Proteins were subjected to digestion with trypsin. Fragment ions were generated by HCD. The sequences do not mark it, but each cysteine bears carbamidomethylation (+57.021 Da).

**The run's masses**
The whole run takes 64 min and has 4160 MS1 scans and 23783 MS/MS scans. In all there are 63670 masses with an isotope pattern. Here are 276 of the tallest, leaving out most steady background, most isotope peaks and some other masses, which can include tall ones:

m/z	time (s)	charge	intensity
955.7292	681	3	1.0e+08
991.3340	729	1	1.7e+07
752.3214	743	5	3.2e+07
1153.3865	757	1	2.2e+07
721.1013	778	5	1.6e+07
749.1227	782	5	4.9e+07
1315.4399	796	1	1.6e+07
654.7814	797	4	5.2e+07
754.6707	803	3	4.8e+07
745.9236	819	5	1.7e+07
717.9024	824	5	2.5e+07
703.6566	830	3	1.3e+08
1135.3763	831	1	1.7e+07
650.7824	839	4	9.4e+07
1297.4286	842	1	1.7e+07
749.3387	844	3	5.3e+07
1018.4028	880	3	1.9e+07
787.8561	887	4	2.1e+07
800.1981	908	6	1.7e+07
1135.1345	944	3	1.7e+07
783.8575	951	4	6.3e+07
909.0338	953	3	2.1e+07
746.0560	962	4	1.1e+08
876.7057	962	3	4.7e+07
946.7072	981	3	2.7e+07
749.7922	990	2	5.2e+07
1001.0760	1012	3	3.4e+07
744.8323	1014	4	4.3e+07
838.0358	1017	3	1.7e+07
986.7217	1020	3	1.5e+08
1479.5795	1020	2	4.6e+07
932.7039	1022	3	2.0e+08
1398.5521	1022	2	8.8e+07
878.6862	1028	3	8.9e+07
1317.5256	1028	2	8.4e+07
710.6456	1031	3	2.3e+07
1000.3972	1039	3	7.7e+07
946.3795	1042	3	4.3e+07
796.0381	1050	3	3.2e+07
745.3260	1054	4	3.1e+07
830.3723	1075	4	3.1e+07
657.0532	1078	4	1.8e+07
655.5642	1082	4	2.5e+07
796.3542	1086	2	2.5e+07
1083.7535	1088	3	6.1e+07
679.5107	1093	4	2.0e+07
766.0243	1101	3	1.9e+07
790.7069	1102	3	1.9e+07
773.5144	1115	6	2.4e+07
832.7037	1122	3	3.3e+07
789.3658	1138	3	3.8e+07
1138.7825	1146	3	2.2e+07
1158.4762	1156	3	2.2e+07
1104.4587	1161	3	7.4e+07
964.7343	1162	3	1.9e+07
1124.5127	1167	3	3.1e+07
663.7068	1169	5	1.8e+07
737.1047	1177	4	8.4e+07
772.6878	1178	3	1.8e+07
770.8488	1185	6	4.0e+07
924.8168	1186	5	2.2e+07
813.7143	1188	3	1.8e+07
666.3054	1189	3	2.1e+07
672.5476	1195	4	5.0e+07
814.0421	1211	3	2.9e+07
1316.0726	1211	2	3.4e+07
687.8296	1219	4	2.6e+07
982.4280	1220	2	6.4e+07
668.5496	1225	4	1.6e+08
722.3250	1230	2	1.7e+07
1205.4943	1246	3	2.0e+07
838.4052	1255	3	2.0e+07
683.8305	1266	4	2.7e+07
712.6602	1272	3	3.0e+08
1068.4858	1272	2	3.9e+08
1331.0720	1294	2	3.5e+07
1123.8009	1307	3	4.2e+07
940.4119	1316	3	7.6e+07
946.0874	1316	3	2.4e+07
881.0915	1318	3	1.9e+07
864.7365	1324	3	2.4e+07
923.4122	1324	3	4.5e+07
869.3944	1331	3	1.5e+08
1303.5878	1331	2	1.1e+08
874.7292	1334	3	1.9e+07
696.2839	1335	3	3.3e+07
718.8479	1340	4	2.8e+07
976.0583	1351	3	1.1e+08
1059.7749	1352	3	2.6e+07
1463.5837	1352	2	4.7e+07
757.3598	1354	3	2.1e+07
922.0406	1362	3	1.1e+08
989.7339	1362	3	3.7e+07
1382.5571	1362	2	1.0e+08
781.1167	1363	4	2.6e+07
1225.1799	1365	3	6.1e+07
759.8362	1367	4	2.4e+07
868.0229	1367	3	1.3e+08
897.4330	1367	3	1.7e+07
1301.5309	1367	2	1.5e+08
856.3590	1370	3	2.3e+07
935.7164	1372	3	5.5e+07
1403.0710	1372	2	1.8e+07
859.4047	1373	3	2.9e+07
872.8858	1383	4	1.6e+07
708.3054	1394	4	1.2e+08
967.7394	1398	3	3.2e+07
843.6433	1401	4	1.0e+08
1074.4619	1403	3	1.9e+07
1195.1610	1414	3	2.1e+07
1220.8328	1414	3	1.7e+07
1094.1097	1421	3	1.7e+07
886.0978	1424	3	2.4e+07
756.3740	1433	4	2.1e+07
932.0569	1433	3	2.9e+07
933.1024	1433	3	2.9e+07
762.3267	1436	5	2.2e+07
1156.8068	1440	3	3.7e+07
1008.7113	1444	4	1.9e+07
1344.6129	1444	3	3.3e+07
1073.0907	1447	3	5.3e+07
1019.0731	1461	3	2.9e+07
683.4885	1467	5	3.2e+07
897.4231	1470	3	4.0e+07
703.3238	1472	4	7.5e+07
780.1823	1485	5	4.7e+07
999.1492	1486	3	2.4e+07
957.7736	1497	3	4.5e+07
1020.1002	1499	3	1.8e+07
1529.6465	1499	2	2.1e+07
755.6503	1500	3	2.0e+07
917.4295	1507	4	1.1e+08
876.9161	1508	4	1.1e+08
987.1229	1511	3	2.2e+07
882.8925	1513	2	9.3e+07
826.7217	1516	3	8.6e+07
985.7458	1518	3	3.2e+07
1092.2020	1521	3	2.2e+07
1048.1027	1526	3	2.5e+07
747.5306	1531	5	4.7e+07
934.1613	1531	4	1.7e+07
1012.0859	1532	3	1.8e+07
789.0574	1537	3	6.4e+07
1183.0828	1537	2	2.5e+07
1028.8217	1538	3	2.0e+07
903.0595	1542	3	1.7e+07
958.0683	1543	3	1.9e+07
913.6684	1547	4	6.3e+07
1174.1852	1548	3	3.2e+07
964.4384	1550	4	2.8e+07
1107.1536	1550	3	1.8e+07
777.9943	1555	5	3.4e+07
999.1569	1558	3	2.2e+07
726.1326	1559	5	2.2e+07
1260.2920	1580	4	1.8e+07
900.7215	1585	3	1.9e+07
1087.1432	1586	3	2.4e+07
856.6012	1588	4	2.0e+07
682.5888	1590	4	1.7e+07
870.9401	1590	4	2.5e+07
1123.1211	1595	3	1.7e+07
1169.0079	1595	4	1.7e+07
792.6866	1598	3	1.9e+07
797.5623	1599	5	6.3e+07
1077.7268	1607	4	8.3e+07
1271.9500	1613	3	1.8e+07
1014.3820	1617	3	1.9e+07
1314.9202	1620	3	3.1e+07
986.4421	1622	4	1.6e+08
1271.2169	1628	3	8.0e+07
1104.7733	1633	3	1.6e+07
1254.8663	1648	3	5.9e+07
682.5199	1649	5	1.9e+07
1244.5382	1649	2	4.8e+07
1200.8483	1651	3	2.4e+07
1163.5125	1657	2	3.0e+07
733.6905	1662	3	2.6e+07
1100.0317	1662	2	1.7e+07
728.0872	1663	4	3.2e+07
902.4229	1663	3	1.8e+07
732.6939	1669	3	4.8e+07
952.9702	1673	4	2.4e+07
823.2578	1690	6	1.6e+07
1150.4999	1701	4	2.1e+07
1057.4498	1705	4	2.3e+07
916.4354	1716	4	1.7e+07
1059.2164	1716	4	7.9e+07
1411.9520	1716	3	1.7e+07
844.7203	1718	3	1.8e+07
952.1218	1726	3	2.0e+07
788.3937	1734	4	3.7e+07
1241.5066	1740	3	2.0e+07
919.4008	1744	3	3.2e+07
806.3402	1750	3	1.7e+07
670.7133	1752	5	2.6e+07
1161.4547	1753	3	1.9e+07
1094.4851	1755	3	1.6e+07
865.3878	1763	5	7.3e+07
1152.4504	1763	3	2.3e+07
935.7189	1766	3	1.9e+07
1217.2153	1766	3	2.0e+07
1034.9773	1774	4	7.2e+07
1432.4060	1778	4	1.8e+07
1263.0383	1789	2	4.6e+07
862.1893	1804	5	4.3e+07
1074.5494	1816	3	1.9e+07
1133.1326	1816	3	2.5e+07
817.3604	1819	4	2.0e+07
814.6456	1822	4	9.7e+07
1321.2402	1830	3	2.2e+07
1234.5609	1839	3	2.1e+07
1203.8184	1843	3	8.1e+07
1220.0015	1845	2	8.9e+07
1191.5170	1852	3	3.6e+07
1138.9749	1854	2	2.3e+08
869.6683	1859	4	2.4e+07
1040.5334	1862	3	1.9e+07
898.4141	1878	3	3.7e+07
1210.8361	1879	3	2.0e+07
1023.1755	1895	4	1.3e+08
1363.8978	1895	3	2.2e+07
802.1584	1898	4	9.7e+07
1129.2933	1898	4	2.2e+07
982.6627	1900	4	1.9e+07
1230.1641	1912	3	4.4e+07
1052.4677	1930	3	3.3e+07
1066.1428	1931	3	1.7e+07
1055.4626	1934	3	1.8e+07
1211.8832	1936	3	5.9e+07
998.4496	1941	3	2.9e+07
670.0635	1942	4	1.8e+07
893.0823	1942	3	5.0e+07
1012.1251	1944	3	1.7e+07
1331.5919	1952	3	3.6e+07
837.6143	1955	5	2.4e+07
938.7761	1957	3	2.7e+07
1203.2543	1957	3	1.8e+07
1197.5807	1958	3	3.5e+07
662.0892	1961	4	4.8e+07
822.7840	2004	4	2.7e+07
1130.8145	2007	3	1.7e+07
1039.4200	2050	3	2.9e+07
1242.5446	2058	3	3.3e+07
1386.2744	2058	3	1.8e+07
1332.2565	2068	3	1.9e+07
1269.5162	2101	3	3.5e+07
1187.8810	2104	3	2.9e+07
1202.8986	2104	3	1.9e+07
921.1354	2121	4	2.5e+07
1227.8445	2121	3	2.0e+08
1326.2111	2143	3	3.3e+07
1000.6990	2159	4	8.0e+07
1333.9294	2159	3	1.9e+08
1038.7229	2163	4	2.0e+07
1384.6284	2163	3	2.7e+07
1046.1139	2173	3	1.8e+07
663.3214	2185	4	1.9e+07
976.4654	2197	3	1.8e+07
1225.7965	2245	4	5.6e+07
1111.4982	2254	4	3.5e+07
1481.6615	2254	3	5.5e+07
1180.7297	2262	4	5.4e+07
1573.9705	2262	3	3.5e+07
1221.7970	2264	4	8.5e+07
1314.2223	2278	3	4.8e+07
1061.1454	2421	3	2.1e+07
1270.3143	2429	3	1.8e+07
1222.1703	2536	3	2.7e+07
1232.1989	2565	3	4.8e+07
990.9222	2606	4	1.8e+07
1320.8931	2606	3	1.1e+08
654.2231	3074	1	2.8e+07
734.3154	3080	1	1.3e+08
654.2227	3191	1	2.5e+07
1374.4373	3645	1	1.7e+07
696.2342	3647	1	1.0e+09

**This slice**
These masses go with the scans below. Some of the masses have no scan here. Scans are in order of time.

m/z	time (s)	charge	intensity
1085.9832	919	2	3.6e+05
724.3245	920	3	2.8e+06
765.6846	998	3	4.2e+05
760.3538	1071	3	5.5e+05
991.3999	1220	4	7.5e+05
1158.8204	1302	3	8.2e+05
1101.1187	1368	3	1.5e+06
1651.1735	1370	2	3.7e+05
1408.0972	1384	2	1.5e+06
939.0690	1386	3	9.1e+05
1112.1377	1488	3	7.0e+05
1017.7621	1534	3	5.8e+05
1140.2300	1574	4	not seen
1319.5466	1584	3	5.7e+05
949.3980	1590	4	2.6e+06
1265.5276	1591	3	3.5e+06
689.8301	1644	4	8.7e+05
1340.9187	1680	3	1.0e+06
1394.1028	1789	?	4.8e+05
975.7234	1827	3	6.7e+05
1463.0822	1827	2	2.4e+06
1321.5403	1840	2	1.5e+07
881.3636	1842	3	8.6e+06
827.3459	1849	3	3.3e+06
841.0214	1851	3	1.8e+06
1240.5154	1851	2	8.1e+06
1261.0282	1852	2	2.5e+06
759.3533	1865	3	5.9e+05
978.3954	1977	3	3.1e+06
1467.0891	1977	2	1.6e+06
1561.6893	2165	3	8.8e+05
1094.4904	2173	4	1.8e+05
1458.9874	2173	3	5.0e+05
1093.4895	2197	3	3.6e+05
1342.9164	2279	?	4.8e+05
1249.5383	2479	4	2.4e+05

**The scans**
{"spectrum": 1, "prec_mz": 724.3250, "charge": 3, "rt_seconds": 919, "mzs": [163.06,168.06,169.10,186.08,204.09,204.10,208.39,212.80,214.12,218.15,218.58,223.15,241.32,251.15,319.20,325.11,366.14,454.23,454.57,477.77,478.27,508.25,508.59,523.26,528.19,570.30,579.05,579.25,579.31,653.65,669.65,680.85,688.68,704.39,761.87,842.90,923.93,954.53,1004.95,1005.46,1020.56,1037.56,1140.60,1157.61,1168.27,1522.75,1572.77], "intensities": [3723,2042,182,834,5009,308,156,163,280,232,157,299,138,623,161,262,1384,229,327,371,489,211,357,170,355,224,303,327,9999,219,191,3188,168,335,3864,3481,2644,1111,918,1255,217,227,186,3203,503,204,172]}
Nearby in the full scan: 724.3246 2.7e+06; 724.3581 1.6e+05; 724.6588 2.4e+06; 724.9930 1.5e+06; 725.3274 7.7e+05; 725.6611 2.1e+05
Identified fragments: 218.15 y2 +AK, 319.20 y3 +T, 704.39 y7, 251.15 b2 +HL, 523.26 b5 +NGT, 223.15 a2, 168.06 ox HexNAc-2H2O, 186.08 ox HexNAc-H2O, 204.09 ox HexNAc, 366.14 ox HexHexNAc, 454.23 Y2+++, 477.77 Y0++, 508.25 Y3+++, 528.19 ox Hex2HexNAc, 579.31 Y1++, 680.85 Y2++, 761.87 Y3++, 842.90 Y4++, 923.93 Y5++, 954.53 Y0, 1157.61 Y1, 1522.75 Y3, 454.57 Y2+++ isotope, 508.59 Y3+++ isotope
Peptide matches:
1) HLN(+1216.42)GTITAK	good

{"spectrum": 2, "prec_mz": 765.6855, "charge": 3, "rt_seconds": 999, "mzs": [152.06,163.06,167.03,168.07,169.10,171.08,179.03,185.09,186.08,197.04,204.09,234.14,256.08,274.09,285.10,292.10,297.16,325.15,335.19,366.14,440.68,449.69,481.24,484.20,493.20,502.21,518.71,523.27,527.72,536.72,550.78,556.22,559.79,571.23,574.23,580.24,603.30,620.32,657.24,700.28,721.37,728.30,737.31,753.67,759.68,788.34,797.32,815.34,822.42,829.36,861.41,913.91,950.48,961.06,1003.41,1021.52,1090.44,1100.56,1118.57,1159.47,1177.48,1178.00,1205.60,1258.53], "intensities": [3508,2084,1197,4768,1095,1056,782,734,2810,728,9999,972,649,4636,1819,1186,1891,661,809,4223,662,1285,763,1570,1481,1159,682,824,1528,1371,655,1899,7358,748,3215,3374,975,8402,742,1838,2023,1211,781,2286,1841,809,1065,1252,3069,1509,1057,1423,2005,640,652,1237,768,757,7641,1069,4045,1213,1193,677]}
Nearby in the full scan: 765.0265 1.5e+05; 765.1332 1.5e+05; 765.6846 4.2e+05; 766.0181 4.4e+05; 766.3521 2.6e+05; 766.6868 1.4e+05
Identified fragments: 234.14 y2 +SK, 335.19 y3 +T, 523.27 y5 +ST, 620.32 y6 +P, 721.37 y7 +T, 822.42 y8 +T, 950.48 y9 +Q, 1021.52 y10 +A, 1118.57 y11 +P, 559.79 y11++, 1205.60 y12 +S, 603.30 y12++, 861.41 y18++, 285.10 b2 +HM(+15.99), 574.23 b5 +TST, 728.30 b7 +PG, 815.34 b8 +S, 1003.41 b10 +TS, 502.21 b10++, 1090.44 b11 +S, 1177.48 b12 +S, 737.31 b15++ +PAQ, 1100.56 y11-H2O, 550.78 y11-H2O++, 556.22 b5-H2O, 797.32 b8-H2O, 449.69 b9-H2O++, 493.20 b10-H2O++, 536.72 b11-H2O++, 1159.47 b12-H2O, 580.24 b12-H2O++, 829.36 b17-H2O++, 759.68 precursor-H2O+++, 169.10 PA internal, 185.09 SP internal, 297.16 PAQ internal
Peptide matches:
1) HM(+15.99)TSTPGSTSSSPAQTTPSTTSK	good

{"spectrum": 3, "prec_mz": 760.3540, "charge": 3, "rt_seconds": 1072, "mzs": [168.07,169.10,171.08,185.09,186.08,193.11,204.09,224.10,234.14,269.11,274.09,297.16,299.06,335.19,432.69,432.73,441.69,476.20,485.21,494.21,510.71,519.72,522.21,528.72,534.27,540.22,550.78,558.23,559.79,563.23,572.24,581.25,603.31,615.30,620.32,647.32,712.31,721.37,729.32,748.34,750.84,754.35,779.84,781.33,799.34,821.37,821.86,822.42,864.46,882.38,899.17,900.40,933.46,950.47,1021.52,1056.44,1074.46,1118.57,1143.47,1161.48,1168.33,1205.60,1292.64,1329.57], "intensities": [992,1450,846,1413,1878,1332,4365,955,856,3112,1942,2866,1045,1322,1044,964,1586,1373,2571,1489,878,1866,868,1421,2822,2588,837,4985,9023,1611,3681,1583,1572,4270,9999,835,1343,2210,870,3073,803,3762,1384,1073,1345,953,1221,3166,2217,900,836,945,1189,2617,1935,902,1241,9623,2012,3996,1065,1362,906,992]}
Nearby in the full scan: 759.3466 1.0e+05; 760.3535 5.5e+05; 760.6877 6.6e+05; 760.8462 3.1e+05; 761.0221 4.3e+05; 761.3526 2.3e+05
Compared with scan 2, this peptide measures about 15.99 Da lighter. Shared peaks include that scan's y7, y8, y9, y10, y11, y11++, y12 and y12++. Shifted by that mass, divided by the ion's charge: that scan's b2 to 269.11, b5 to 558.23, b7 to 712.31, b8 to 799.34, b10++ to 494.21.
Identified fragments: 234.14 y2 +SK, 335.19 y3 +T, 620.32 y6 +PST, 721.37 y7 +T, 822.42 y8 +T, 950.47 y9 +Q, 1021.52 y10 +A, 1118.57 y11 +P, 559.79 y11++, 1205.60 y12 +S, 603.31 y12++, 1292.64 y13 +S, 269.11 b2 +HM, 558.23 b5 +TST, 712.31 b7 +PG, 799.34 b8 +S, 900.40 b9 +T, 494.21 b10++ +S, 1074.46 b11 +S, 1161.48 b12 +S, 581.25 b12++, 1329.57 b14 +PA, 729.32 b15++ +Q, 779.84 b16++ +T, 933.46 y9-NH3, 550.78 y11-H2O++, 540.22 b5-H2O, 781.33 b8-H2O, 882.38 b9-H2O, 441.69 b9-H2O++, 485.21 b10-H2O++, 1056.44 b11-H2O, 528.72 b11-H2O++, 1143.47 b12-H2O, 572.24 b12-H2O++, 821.37 b17-H2O++, 821.86 b17-NH3++, 754.35 precursor-H2O+++, 169.10 PA internal, 185.09 SP internal, 297.16 PAQ internal
Peptide matches:
1) HMTSTPGSTSSSPAQTTPSTTSK	firm

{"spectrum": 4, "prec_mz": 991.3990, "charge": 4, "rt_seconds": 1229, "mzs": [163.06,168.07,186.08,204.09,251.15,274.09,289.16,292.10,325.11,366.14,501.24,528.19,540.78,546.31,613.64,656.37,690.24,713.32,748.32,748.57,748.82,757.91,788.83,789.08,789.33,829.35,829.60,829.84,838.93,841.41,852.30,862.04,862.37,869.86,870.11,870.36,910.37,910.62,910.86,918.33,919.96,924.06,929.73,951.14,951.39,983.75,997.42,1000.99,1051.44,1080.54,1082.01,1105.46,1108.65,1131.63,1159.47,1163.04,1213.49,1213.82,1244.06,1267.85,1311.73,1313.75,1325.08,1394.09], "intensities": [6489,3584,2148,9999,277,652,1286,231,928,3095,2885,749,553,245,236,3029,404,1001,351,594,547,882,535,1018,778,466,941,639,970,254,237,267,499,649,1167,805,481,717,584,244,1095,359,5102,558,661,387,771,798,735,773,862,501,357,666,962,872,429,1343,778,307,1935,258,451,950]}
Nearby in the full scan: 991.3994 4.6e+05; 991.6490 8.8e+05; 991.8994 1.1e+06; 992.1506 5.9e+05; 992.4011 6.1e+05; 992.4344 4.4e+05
Identified fragments: 289.16 y3 +GGR, 501.24 y5 +PD, 713.32 y7 +PD, 841.41 y8 +K, 1080.54 y11 +PAA, 540.78 y11++, 168.07 ox HexNAc-2H2O, 186.08 ox HexNAc-H2O, 204.09 ox HexNAc, 366.14 ox HexHexNAc, 528.19 ox Hex2HexNAc, 748.32 Y2++++, 788.83 Y3++++, 829.35 Y4++++, 862.04 Y0+++, 869.86 Y5++++, 929.73 Y1+++, 997.42 Y2+++, 1051.44 Y3+++, 1105.46 Y4+++, 1159.47 Y5+++, 1394.09 Y1++, 748.57 Y2++++ isotope, 748.82 Y2++++ 2nd isotope, 789.08 Y3++++ isotope, 789.33 Y3++++ 2nd isotope, 829.60 Y4++++ isotope, 829.84 Y4++++ 2nd isotope, 862.37 Y0+++ isotope, 870.11 Y5++++ isotope, 870.36 Y5++++ 2nd isotope
Peptide matches:
1) DSEAFCHANCSGPAPAAKPDPDGGR, glycosylated (about 1378 Da of glycan, composition uncertain)	good

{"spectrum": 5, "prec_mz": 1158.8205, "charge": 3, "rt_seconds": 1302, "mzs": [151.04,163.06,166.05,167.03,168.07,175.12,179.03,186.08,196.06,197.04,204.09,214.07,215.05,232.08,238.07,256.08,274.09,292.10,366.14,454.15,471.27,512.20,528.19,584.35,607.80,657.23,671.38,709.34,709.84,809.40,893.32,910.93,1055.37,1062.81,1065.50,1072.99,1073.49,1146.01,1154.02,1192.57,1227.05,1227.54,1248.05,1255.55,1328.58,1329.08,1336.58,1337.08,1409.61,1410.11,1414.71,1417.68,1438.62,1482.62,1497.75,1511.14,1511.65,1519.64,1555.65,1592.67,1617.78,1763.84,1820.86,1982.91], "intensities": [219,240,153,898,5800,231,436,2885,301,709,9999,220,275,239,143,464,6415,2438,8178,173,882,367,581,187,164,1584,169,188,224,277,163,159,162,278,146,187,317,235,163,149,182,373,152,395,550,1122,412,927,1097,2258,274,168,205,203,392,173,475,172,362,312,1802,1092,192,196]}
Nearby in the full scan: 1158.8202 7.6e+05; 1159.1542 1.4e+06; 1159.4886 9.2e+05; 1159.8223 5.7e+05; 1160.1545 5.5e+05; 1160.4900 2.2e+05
Identified fragments: 175.12 y1 +R, 471.27 y4 +PAQ, 584.35 y5 +L, 671.38 y6 +S, 607.80 y11++, 168.07 ox HexNAc-2H2O, 186.08 ox HexNAc-H2O, 204.09 ox HexNAc, 274.09 ox NeuAc-H2O, 292.10 ox NeuAc, 366.14 ox HexHexNAc, 512.20 ox HexHexNAcFuc, 528.19 ox Hex2HexNAc, 657.23 ox HexHexNAcNeuAc, 809.40 Y1++, 910.93 Y2++, 1072.99 Y4++, 1154.02 Y5++, 1414.71 Y0, 1617.78 Y1, 1763.84 Y1+Fuc, 1820.86 Y2, 1982.91 Y3, 1073.49 Y4++ isotope
Peptide matches:
1) VTPACN(+2059.73)TSLPAQR	good

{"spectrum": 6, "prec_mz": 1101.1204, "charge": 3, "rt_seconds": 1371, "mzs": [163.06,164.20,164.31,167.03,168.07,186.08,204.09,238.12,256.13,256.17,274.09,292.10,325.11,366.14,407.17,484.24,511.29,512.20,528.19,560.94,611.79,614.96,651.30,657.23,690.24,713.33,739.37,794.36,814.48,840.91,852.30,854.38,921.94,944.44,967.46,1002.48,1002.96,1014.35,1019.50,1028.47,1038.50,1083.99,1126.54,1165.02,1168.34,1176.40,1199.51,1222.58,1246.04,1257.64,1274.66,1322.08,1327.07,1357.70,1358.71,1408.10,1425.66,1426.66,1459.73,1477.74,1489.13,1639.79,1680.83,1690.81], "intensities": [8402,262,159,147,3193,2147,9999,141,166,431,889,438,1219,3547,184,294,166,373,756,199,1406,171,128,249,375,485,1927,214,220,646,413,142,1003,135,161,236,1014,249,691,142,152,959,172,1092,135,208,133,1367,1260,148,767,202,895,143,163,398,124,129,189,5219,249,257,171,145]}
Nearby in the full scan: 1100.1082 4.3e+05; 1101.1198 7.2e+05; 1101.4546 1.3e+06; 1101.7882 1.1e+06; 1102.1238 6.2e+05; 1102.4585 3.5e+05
Identified fragments: 651.30 y6, 1019.50 y10, 256.17 b3 +AAI, 511.29 b6 +PSA, 1002.48 y10-NH3, 168.07 ox HexNAc-2H2O, 186.08 ox HexNAc-H2O, 204.09 ox HexNAc, 366.14 ox HexHexNAc, 528.19 ox Hex2HexNAc, 560.94 Y2+++, 614.96 Y3+++, 739.37 Y1++, 840.91 Y2++, 921.94 Y3++, 1002.96 Y4++, 1083.99 Y5++, 1274.66 Y0, 1477.74 Y1, 1680.83 Y2, 238.12 PSA-H2O internal, 256.13 PSA internal, 484.24 PSALD internal
Peptide matches:
1) AAIPSALDTNSSK plus an N-glycan near 2027 Da; its composition is open	good

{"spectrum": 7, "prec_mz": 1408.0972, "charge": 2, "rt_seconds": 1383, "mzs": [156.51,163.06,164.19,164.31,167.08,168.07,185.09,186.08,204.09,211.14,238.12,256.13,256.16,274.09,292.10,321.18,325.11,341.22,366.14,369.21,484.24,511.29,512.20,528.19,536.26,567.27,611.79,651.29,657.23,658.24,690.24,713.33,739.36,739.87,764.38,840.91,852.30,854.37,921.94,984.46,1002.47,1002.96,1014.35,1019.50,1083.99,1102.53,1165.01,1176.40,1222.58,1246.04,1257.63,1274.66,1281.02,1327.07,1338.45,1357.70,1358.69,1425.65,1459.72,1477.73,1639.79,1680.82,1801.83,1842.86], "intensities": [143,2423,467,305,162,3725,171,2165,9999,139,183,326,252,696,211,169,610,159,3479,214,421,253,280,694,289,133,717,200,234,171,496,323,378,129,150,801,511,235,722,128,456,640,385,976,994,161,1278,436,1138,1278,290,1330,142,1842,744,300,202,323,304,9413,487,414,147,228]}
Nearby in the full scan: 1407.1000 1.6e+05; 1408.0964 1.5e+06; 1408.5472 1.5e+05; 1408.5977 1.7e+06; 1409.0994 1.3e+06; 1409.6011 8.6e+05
Identified fragments: 321.18 y3 +SSK, 536.26 y5 +TN, 651.29 y6 +D, 764.38 y7 +L, 1019.50 y10 +PSA, 256.16 b3 +AAI, 511.29 b6 +PSA, 1002.47 y10-NH3, 168.07 ox HexNAc-2H2O, 186.08 ox HexNAc-H2O, 204.09 ox HexNAc, 366.14 ox HexHexNAc, 528.19 ox Hex2HexNAc, 840.91 Y2++, 921.94 Y3++, 1002.96 Y4++, 1083.99 Y5++, 1274.66 Y0, 1477.73 Y1, 1680.82 Y2, 1842.86 Y3, 167.08 PS-H2O internal, 185.09 PS internal, 211.14 IP internal, 238.12 PSA-H2O internal, 256.13 PSA internal, 369.21 AIPS internal, 484.24 PSALD internal
Peptide matches:
1) AAIPSALDTNSSK plus an N-glycan near 1541 Da; its composition is open	good

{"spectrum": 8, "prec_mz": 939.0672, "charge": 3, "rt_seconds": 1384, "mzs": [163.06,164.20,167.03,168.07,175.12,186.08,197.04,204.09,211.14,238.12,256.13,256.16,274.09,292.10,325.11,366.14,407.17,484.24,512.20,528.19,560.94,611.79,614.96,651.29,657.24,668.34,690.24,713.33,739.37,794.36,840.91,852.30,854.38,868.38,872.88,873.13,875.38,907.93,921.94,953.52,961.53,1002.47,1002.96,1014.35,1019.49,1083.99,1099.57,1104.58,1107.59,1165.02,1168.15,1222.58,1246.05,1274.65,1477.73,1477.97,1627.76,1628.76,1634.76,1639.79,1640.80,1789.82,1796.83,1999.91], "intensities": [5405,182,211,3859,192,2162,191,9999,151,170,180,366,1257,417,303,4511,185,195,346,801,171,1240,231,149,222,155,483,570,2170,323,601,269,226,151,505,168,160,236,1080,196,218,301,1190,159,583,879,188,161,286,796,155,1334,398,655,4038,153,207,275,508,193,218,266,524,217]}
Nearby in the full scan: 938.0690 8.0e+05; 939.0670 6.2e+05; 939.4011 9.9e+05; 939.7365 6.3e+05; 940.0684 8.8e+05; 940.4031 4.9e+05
Identified fragments: no ion series assigned
Peptide matches: none found

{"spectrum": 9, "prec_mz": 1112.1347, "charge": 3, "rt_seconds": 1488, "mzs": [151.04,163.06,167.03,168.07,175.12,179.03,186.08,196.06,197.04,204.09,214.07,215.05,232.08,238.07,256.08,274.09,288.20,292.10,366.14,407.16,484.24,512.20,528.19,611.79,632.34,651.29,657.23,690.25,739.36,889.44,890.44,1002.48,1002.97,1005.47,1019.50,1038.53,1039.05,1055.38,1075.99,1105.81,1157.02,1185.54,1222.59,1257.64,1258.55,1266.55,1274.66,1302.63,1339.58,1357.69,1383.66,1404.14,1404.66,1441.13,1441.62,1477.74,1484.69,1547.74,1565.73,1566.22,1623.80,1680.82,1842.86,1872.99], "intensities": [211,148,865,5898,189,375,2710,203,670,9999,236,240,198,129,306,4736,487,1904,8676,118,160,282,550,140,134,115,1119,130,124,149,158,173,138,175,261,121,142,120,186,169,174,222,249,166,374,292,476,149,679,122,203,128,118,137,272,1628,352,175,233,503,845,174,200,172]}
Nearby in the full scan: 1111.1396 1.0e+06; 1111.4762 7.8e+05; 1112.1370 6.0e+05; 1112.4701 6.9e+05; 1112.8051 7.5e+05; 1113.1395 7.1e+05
Identified fragments: no ion series assigned
Peptide matches: no reliable match

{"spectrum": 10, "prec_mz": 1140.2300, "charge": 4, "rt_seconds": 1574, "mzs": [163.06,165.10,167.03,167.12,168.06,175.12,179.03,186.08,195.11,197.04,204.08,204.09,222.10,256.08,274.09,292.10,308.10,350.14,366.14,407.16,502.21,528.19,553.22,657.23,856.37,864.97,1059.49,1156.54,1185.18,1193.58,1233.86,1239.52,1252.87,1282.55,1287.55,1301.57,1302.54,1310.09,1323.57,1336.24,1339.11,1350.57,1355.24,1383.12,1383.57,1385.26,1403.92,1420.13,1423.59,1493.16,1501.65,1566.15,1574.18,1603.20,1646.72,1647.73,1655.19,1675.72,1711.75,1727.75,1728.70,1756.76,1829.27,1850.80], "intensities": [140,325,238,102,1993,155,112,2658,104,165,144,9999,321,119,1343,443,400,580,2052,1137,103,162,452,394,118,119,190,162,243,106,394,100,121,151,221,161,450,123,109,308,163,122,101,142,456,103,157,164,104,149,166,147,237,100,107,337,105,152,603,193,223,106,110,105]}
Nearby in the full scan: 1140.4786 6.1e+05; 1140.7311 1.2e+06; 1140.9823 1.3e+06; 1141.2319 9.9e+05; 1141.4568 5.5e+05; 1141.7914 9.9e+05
Identified fragments: no ion series assigned
Peptide matches: not identified

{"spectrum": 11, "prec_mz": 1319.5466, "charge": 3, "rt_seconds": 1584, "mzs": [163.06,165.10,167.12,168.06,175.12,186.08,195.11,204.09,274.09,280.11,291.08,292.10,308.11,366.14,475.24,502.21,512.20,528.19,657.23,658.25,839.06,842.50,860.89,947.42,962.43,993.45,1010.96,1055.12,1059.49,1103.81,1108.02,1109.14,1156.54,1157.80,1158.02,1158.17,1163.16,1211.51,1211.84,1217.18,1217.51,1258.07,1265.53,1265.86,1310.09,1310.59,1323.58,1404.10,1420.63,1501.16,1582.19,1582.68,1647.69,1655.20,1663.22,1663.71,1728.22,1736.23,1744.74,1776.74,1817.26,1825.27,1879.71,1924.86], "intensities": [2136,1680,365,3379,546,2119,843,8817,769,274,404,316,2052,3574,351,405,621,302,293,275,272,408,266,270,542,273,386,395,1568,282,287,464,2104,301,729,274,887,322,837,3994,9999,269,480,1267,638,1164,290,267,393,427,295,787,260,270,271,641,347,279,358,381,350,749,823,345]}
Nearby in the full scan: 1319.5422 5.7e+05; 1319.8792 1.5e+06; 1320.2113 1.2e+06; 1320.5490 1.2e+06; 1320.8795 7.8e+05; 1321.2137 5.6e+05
Identified fragments: no ion series assigned
Peptide matches: no reliable match

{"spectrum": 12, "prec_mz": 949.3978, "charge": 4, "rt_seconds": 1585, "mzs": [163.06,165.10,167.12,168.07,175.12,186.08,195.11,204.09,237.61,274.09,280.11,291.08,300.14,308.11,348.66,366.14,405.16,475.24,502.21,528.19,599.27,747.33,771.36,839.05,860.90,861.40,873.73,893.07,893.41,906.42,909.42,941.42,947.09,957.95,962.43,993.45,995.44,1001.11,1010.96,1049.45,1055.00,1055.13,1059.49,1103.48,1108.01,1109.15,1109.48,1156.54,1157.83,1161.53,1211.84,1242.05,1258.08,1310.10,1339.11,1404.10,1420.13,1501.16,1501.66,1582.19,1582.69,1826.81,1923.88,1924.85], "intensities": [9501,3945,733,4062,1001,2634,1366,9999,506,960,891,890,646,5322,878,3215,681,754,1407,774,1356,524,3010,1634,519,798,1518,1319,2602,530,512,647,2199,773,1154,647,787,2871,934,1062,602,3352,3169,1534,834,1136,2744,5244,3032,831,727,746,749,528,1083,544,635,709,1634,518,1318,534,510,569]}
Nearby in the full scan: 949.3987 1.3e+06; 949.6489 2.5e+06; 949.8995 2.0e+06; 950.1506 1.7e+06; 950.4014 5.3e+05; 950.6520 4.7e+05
Identified fragments: 175.12 y1 +R, 475.24 y3 +YH, 906.42 y7, 993.45 y8 +S, 860.90 y14++, 909.42 y15++ +P, 957.95 y16++ +P, 1055.00 y18++ +PP, 308.11 b2 +FC, 405.16 b3 +P, 502.21 b4 +P, 599.27 b5 +P, 1924.85 b17-NH3, 280.11 a2, 168.07 ox HexNAc-2H2O, 186.08 ox HexNAc-H2O, 204.09 ox HexNAc, 366.14 ox HexHexNAc, 528.19 ox Hex2HexNAc, 873.73 Y1+++, 941.42 Y2+++, 995.44 Y3+++, 1049.45 Y4+++, 1103.48 Y5+++, 1310.10 Y1++, 861.40 y14++ isotope
Peptide matches:
1) FCPPPPPPYQN(+1378.48)QSTCAVYHR	good

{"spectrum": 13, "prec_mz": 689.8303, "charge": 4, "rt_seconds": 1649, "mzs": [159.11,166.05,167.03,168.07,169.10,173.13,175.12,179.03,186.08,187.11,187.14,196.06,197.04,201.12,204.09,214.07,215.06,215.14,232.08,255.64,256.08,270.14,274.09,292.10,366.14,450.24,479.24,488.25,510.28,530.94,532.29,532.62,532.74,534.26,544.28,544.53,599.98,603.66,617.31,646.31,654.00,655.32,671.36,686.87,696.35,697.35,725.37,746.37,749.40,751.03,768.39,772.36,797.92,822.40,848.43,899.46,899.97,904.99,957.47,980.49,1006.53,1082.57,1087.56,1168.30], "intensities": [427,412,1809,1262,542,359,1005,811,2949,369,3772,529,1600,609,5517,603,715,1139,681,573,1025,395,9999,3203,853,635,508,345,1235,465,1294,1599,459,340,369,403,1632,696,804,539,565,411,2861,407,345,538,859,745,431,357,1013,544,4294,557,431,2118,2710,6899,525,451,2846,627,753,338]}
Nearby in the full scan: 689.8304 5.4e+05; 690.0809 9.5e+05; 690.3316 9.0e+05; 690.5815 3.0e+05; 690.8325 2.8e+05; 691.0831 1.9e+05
Identified fragments: no ion series assigned
Peptide matches: unknown

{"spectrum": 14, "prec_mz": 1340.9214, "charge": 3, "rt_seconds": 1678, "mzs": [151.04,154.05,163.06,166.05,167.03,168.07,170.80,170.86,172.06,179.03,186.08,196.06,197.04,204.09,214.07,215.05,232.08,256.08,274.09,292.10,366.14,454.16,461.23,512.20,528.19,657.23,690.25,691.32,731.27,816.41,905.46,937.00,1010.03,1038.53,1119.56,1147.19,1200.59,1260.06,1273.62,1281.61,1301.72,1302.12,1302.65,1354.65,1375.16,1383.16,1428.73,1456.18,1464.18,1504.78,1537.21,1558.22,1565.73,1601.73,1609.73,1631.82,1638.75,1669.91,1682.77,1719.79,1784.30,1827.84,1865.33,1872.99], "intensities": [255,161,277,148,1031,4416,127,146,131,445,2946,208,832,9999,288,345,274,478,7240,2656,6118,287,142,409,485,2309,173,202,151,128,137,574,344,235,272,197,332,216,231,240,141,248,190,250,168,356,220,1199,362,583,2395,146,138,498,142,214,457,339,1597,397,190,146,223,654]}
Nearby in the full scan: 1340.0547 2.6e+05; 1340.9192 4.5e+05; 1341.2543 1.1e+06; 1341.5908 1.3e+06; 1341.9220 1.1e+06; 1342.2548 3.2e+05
Identified fragments: 461.23 y4, 691.32 y6 +TE, 905.46 y8 +TI, 1428.73 y13, 168.07 ox HexNAc-2H2O, 186.08 ox HexNAc-H2O, 204.09 ox HexNAc, 274.09 ox NeuAc-H2O, 292.10 ox NeuAc, 366.14 ox HexHexNAc, 512.20 ox HexHexNAcFuc, 528.19 ox Hex2HexNAc, 657.23 ox HexHexNAcNeuAc, 937.00 Y1++, 1010.03 Y1+Fuc++, 1038.53 Y2++, 1119.56 Y3++, 1200.59 Y4++, 1281.61 Y5++, 1669.91 Y0, 1872.99 Y1
Peptide matches:
1) KIPAIN(+2350.83)QTITEANEK	good

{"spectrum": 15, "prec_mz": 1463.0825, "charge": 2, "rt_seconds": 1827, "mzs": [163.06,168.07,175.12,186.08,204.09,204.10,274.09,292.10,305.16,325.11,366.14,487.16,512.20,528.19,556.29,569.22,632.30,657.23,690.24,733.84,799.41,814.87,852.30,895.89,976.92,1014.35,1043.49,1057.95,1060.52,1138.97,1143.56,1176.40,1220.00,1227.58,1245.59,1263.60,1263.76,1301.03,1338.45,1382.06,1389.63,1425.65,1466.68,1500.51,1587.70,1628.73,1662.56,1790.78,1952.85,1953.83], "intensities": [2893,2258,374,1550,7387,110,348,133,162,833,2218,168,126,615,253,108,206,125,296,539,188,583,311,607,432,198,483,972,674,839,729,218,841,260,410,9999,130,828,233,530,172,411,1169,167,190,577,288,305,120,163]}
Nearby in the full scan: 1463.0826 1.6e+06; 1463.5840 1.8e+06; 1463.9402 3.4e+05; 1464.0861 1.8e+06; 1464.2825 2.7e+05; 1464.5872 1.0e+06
Identified fragments: 175.12 y1 +R, 556.29 y4 +SFF, 799.41 y7 +GSV, 305.16 y2-NH3, 168.07 ox HexNAc-2H2O, 186.08 ox HexNAc-H2O, 204.09 ox HexNAc, 366.14 ox HexHexNAc, 528.19 ox Hex2HexNAc, 632.30 Y1++, 733.84 Y2++, 814.87 Y3++, 895.89 Y4++, 976.92 Y5++, 1060.52 Y0, 1263.60 Y1, 1466.68 Y2, 1628.73 Y3, 1790.78 Y4, 1952.85 Y5
Peptide matches:
1) FNGSVSFFR plus an N-glycan near 1865 Da; its composition is open	good

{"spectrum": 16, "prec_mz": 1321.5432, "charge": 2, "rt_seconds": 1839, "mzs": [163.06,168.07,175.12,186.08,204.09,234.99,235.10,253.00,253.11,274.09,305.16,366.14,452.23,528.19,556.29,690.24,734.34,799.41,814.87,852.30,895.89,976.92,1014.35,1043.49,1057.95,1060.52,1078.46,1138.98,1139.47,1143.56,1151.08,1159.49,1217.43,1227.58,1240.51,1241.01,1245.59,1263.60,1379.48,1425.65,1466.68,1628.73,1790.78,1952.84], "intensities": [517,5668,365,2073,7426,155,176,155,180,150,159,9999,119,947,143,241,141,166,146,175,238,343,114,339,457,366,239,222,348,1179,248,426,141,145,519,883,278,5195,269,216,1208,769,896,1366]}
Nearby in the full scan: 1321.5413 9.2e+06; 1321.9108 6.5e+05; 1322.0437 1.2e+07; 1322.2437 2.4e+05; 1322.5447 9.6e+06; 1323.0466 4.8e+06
Identified fragments: 175.12 y1 +R, 556.29 y4 +SFF, 799.41 y7 +GSV, 305.16 y2-NH3, 452.23 y3-NH3, 168.07 ox HexNAc-2H2O, 186.08 ox HexNAc-H2O, 204.09 ox HexNAc, 366.14 ox HexHexNAc, 528.19 ox Hex2HexNAc, 814.87 Y3++, 895.89 Y4++, 976.92 Y5++, 1060.52 Y0, 1263.60 Y1, 1466.68 Y2, 1628.73 Y3, 1790.78 Y4, 1952.84 Y5
Peptide matches:
1) FN(+1581.56)GSVSFFR	good

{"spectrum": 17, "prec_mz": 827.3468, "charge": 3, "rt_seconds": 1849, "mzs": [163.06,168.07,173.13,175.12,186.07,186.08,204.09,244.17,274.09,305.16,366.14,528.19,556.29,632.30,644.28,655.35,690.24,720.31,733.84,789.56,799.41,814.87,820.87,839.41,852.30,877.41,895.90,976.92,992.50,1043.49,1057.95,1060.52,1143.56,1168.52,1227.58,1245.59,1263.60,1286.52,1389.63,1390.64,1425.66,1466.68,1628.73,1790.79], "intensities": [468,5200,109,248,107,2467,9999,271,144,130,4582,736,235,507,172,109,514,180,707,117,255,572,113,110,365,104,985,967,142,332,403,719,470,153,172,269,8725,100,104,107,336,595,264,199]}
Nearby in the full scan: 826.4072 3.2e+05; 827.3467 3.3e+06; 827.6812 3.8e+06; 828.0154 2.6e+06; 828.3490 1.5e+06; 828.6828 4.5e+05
Identified fragments: 175.12 y1 +R, 556.29 y4 +SFF, 655.35 y5 +V, 799.41 y7 +GS, 305.16 y2-NH3, 168.07 ox HexNAc-2H2O, 186.08 ox HexNAc-H2O, 204.09 ox HexNAc, 366.14 ox HexHexNAc, 528.19 ox Hex2HexNAc, 632.30 Y1++, 733.84 Y2++, 814.87 Y3++, 895.90 Y4++, 976.92 Y5++, 1060.52 Y0, 1263.60 Y1, 1466.68 Y2, 1628.73 Y3, 1790.79 Y4
Peptide matches:
1) FN(+1419.50)GSVSFFR	good

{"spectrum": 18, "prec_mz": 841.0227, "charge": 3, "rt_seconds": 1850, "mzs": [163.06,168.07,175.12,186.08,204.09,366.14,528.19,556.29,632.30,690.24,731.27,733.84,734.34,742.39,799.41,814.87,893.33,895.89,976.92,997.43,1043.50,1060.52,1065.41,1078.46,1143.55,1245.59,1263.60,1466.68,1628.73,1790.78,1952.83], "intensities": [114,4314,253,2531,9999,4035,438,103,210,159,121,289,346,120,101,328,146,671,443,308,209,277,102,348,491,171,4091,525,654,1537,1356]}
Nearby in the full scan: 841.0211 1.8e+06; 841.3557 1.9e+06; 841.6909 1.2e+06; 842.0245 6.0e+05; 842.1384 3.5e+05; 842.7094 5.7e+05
Identified fragments: 175.12 y1 +R, 556.29 y4 +SFF, 742.39 y6 +SV, 799.41 y7 +G, 168.07 ox HexNAc-2H2O, 186.08 ox HexNAc-H2O, 204.09 ox HexNAc, 366.14 ox HexHexNAc, 528.19 ox Hex2HexNAc, 632.30 Y1++, 733.84 Y2++, 814.87 Y3++, 895.89 Y4++, 976.92 Y5++, 1060.52 Y0, 1263.60 Y1, 1466.68 Y2, 1628.73 Y3, 1790.78 Y4, 1952.83 Y5, 734.34 Y2++ isotope
Peptide matches:
1) FN(+1460.53)GSVSFFR	good

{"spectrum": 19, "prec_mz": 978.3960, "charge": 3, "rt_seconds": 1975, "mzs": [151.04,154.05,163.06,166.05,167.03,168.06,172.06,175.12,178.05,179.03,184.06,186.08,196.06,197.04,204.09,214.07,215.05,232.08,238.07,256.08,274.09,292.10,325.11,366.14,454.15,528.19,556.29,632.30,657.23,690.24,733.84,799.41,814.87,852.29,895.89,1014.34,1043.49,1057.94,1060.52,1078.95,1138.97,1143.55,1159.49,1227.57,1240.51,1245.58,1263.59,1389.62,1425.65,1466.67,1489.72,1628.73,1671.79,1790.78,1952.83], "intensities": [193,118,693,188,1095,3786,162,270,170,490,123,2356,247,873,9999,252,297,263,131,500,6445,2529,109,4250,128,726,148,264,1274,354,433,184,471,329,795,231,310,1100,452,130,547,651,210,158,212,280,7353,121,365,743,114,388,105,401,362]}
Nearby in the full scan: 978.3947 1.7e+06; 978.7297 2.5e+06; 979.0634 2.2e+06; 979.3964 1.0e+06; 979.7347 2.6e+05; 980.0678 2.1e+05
Identified fragments: 175.12 y1 +R, 556.29 y4 +SFF, 799.41 y7 +GSV, 168.06 ox HexNAc-2H2O, 186.08 ox HexNAc-H2O, 204.09 ox HexNAc, 274.09 ox NeuAc-H2O, 292.10 ox NeuAc, 366.14 ox HexHexNAc, 528.19 ox Hex2HexNAc, 632.30 Y1++, 657.23 ox HexHexNAcNeuAc, 733.84 Y2++, 814.87 Y3++, 895.89 Y4++, 1060.52 Y0, 1263.59 Y1, 1466.67 Y2, 1628.73 Y3, 1790.78 Y4, 1952.83 Y5
Peptide matches:
1) FN(+1872.65)GSVSFFR	good

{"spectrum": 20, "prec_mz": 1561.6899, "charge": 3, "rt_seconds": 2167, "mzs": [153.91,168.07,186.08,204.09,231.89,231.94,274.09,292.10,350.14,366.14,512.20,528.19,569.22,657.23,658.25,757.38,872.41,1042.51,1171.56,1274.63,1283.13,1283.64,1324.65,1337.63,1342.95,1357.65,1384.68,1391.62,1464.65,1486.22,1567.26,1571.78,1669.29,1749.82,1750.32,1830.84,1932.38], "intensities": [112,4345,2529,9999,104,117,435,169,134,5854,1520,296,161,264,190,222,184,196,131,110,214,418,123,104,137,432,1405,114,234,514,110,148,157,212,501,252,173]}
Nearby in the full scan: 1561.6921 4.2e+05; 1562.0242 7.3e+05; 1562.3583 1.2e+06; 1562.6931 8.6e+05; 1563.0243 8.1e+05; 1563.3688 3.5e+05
Identified fragments: 757.38 y7, 872.41 y8 +D, 1042.51 y10 +GI, 1171.56 y11 +E, 1357.65 y13 +SV, 1571.78 y15 +TI, 168.07 ox HexNAc-2H2O, 186.08 ox HexNAc-H2O, 204.09 ox HexNAc, 366.14 ox HexHexNAc, 512.20 ox HexHexNAcFuc, 528.19 ox Hex2HexNAc, 1283.13 Y0++, 1384.68 Y1++, 1486.22 Y2++, 1567.26 Y3++, 1283.64 Y0++ isotope
Peptide matches:
1) DLQGNPIANATISVEGIDHDVTSAK with an N-glycan of about 2118 Da, composition not settled	good

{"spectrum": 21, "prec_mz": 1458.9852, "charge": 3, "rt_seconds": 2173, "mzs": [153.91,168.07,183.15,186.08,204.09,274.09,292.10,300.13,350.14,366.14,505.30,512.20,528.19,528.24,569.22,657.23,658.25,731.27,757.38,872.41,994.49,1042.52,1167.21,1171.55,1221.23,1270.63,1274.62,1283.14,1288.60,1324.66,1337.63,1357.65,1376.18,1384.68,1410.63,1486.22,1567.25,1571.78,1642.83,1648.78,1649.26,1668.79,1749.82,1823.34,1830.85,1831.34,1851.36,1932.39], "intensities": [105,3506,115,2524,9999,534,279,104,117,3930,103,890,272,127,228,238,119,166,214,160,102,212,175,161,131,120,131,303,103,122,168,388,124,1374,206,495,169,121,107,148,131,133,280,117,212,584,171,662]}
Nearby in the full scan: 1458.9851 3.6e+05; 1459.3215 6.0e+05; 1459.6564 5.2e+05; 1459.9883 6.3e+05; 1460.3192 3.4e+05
Identified fragments: 505.30 y5, 757.38 y7 +HD, 872.41 y8 +D, 1042.52 y10 +GI, 1171.55 y11 +E, 1270.63 y12 +V, 1357.65 y13 +S, 1571.78 y15 +TI, 1642.83 y16 +A, 528.24 b5, 994.49 b10, 168.07 ox HexNAc-2H2O, 186.08 ox HexNAc-H2O, 204.09 ox HexNAc, 366.14 ox HexHexNAc, 512.20 ox HexHexNAcFuc, 528.19 ox Hex2HexNAc, 1283.14 Y0++, 1384.68 Y1++, 1486.22 Y2++, 1567.25 Y3++, 300.13 QGN internal
Peptide matches:
1) DLQGNPIANATISVEGIDHDVTSAK carrying about 1810 Da of N-glycan of unsettled composition	good

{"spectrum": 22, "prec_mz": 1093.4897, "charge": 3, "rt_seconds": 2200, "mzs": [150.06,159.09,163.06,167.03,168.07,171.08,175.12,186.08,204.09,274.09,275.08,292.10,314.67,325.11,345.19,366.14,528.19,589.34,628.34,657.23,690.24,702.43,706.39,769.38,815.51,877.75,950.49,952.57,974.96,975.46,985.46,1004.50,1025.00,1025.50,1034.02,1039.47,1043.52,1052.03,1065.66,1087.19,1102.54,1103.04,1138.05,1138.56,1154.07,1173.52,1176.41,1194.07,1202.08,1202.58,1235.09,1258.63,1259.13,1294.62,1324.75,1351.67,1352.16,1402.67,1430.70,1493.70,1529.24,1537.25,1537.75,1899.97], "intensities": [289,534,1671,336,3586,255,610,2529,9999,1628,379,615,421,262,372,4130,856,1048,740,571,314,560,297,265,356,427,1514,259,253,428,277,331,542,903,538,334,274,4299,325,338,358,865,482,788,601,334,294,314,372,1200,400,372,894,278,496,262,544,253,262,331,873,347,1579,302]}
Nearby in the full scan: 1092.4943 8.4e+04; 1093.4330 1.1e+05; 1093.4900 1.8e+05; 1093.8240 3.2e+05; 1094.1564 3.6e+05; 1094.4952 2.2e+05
Identified fragments: 175.12 y1 +R, 589.34 y5, 702.43 y6 +L, 815.51 y7 +I, 952.57 y8 +H, 1065.66 y9 +L, 1324.75 y12 +SGD, 275.08 b2 +NC, 1294.62 b12-NH3, 168.07 ox HexNAc-2H2O, 186.08 ox HexNAc-H2O, 204.09 ox HexNAc, 366.14 ox HexHexNAc, 528.19 ox Hex2HexNAc, 769.38 Y2+++, 950.49 Y0++, 1052.03 Y1++, 1899.97 Y0
Peptide matches:
1) NCTSISGDLHILPVAFR plus an N-glycan near 1378 Da; its composition is open	good

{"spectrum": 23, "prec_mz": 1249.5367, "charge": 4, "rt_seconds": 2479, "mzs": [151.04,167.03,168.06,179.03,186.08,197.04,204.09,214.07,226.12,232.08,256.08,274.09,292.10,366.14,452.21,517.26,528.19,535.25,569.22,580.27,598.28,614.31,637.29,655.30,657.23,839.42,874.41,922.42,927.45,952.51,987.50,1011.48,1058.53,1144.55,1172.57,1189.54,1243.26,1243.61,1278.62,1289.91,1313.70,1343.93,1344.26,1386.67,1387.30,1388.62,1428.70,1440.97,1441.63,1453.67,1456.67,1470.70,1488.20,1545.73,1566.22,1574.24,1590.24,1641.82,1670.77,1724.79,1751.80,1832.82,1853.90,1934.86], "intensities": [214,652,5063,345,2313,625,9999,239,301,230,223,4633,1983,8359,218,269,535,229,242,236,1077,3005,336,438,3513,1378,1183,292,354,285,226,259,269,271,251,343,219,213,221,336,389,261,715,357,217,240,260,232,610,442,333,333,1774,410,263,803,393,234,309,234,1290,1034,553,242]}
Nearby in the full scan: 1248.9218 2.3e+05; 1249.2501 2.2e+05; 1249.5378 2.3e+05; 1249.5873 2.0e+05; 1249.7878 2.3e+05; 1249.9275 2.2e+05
Identified fragments: 874.41 y8, 987.50 y9 +L, 1058.53 y10 +A, 1313.70 y13 +AAL, 1428.70 y14 +D, 1641.82 y16 +NV, 1853.90 y18 +PD, 927.45 y18++, 1441.63 b14-H2O, 168.06 ox HexNAc-2H2O, 186.08 ox HexNAc-H2O, 204.09 ox HexNAc, 366.14 ox HexHexNAc, 528.19 ox Hex2HexNAc, 1386.67 Y0++, 1488.20 Y1++, 1670.77 Y3++, 1751.80 Y4++, 1832.82 Y5++
Peptide matches:
1) NISDGFDGIPDNVDAALALPAHSYSGR carrying about 2223 Da of N-glycan of unsettled composition	good

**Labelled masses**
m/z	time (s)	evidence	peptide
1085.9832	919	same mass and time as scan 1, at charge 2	HLN(+1216.42)GTITAK
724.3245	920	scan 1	HLN(+1216.42)GTITAK
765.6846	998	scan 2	HM(+15.99)TSTPGSTSSSPAQTTPSTTSK
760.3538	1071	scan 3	HMTSTPGSTSSSPAQTTPSTTSK
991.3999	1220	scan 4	DSEAFCHANCSGPAPAAKPDPDGGR with an N-glycan of about 1378 Da, composition not settled
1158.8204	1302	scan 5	VTPACN(+2059.73)TSLPAQR
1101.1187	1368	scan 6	AAIPSALDTNSSK, glycosylated (about 2027 Da of glycan, composition uncertain)
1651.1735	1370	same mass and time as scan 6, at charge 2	AAIPSALDTNSSK, glycosylated (about 2027 Da of glycan, composition uncertain)
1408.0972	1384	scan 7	AAIPSALDTNSSK, glycosylated (about 1541 Da of glycan, composition uncertain)
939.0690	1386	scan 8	not assigned
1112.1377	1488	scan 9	not assigned
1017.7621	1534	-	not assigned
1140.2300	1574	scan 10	not assigned
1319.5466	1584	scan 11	not assigned
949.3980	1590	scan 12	FCPPPPPPYQN(+1378.48)QSTCAVYHR
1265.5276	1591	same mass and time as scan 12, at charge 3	FCPPPPPPYQN(+1378.48)QSTCAVYHR
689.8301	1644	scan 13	not assigned
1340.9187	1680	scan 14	KIPAIN(+2350.83)QTITEANEK
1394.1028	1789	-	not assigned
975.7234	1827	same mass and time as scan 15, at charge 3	FNGSVSFFR carrying about 1865 Da of N-glycan of unsettled composition
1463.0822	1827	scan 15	FNGSVSFFR plus an N-glycan near 1865 Da; its composition is open
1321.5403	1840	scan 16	FN(+1581.56)GSVSFFR
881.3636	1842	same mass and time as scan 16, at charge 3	FN(+1581.56)GSVSFFR
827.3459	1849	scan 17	FN(+1419.50)GSVSFFR
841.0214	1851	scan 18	FN(+1460.53)GSVSFFR
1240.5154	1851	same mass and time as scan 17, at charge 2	FN(+1419.50)GSVSFFR
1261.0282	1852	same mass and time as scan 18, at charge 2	FN(+1460.53)GSVSFFR
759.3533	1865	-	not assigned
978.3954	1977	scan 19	FN(+1872.65)GSVSFFR
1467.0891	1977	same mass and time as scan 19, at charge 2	FN(+1872.65)GSVSFFR
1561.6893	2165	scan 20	DLQGNPIANATISVEGIDHDVTSAK carrying about 2118 Da of N-glycan of unsettled composition
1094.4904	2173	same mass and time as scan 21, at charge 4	DLQGNPIANATISVEGIDHDVTSAK with an N-glycan of about 1810 Da, composition not settled
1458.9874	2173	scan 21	DLQGNPIANATISVEGIDHDVTSAK with an N-glycan of about 1810 Da, composition not settled
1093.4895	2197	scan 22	NCTSISGDLHILPVAFR plus an N-glycan near 1378 Da; its composition is open
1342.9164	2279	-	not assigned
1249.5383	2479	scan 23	NISDGFDGIPDNVDAALALPAHSYSGR with an N-glycan of about 2223 Da, composition not settled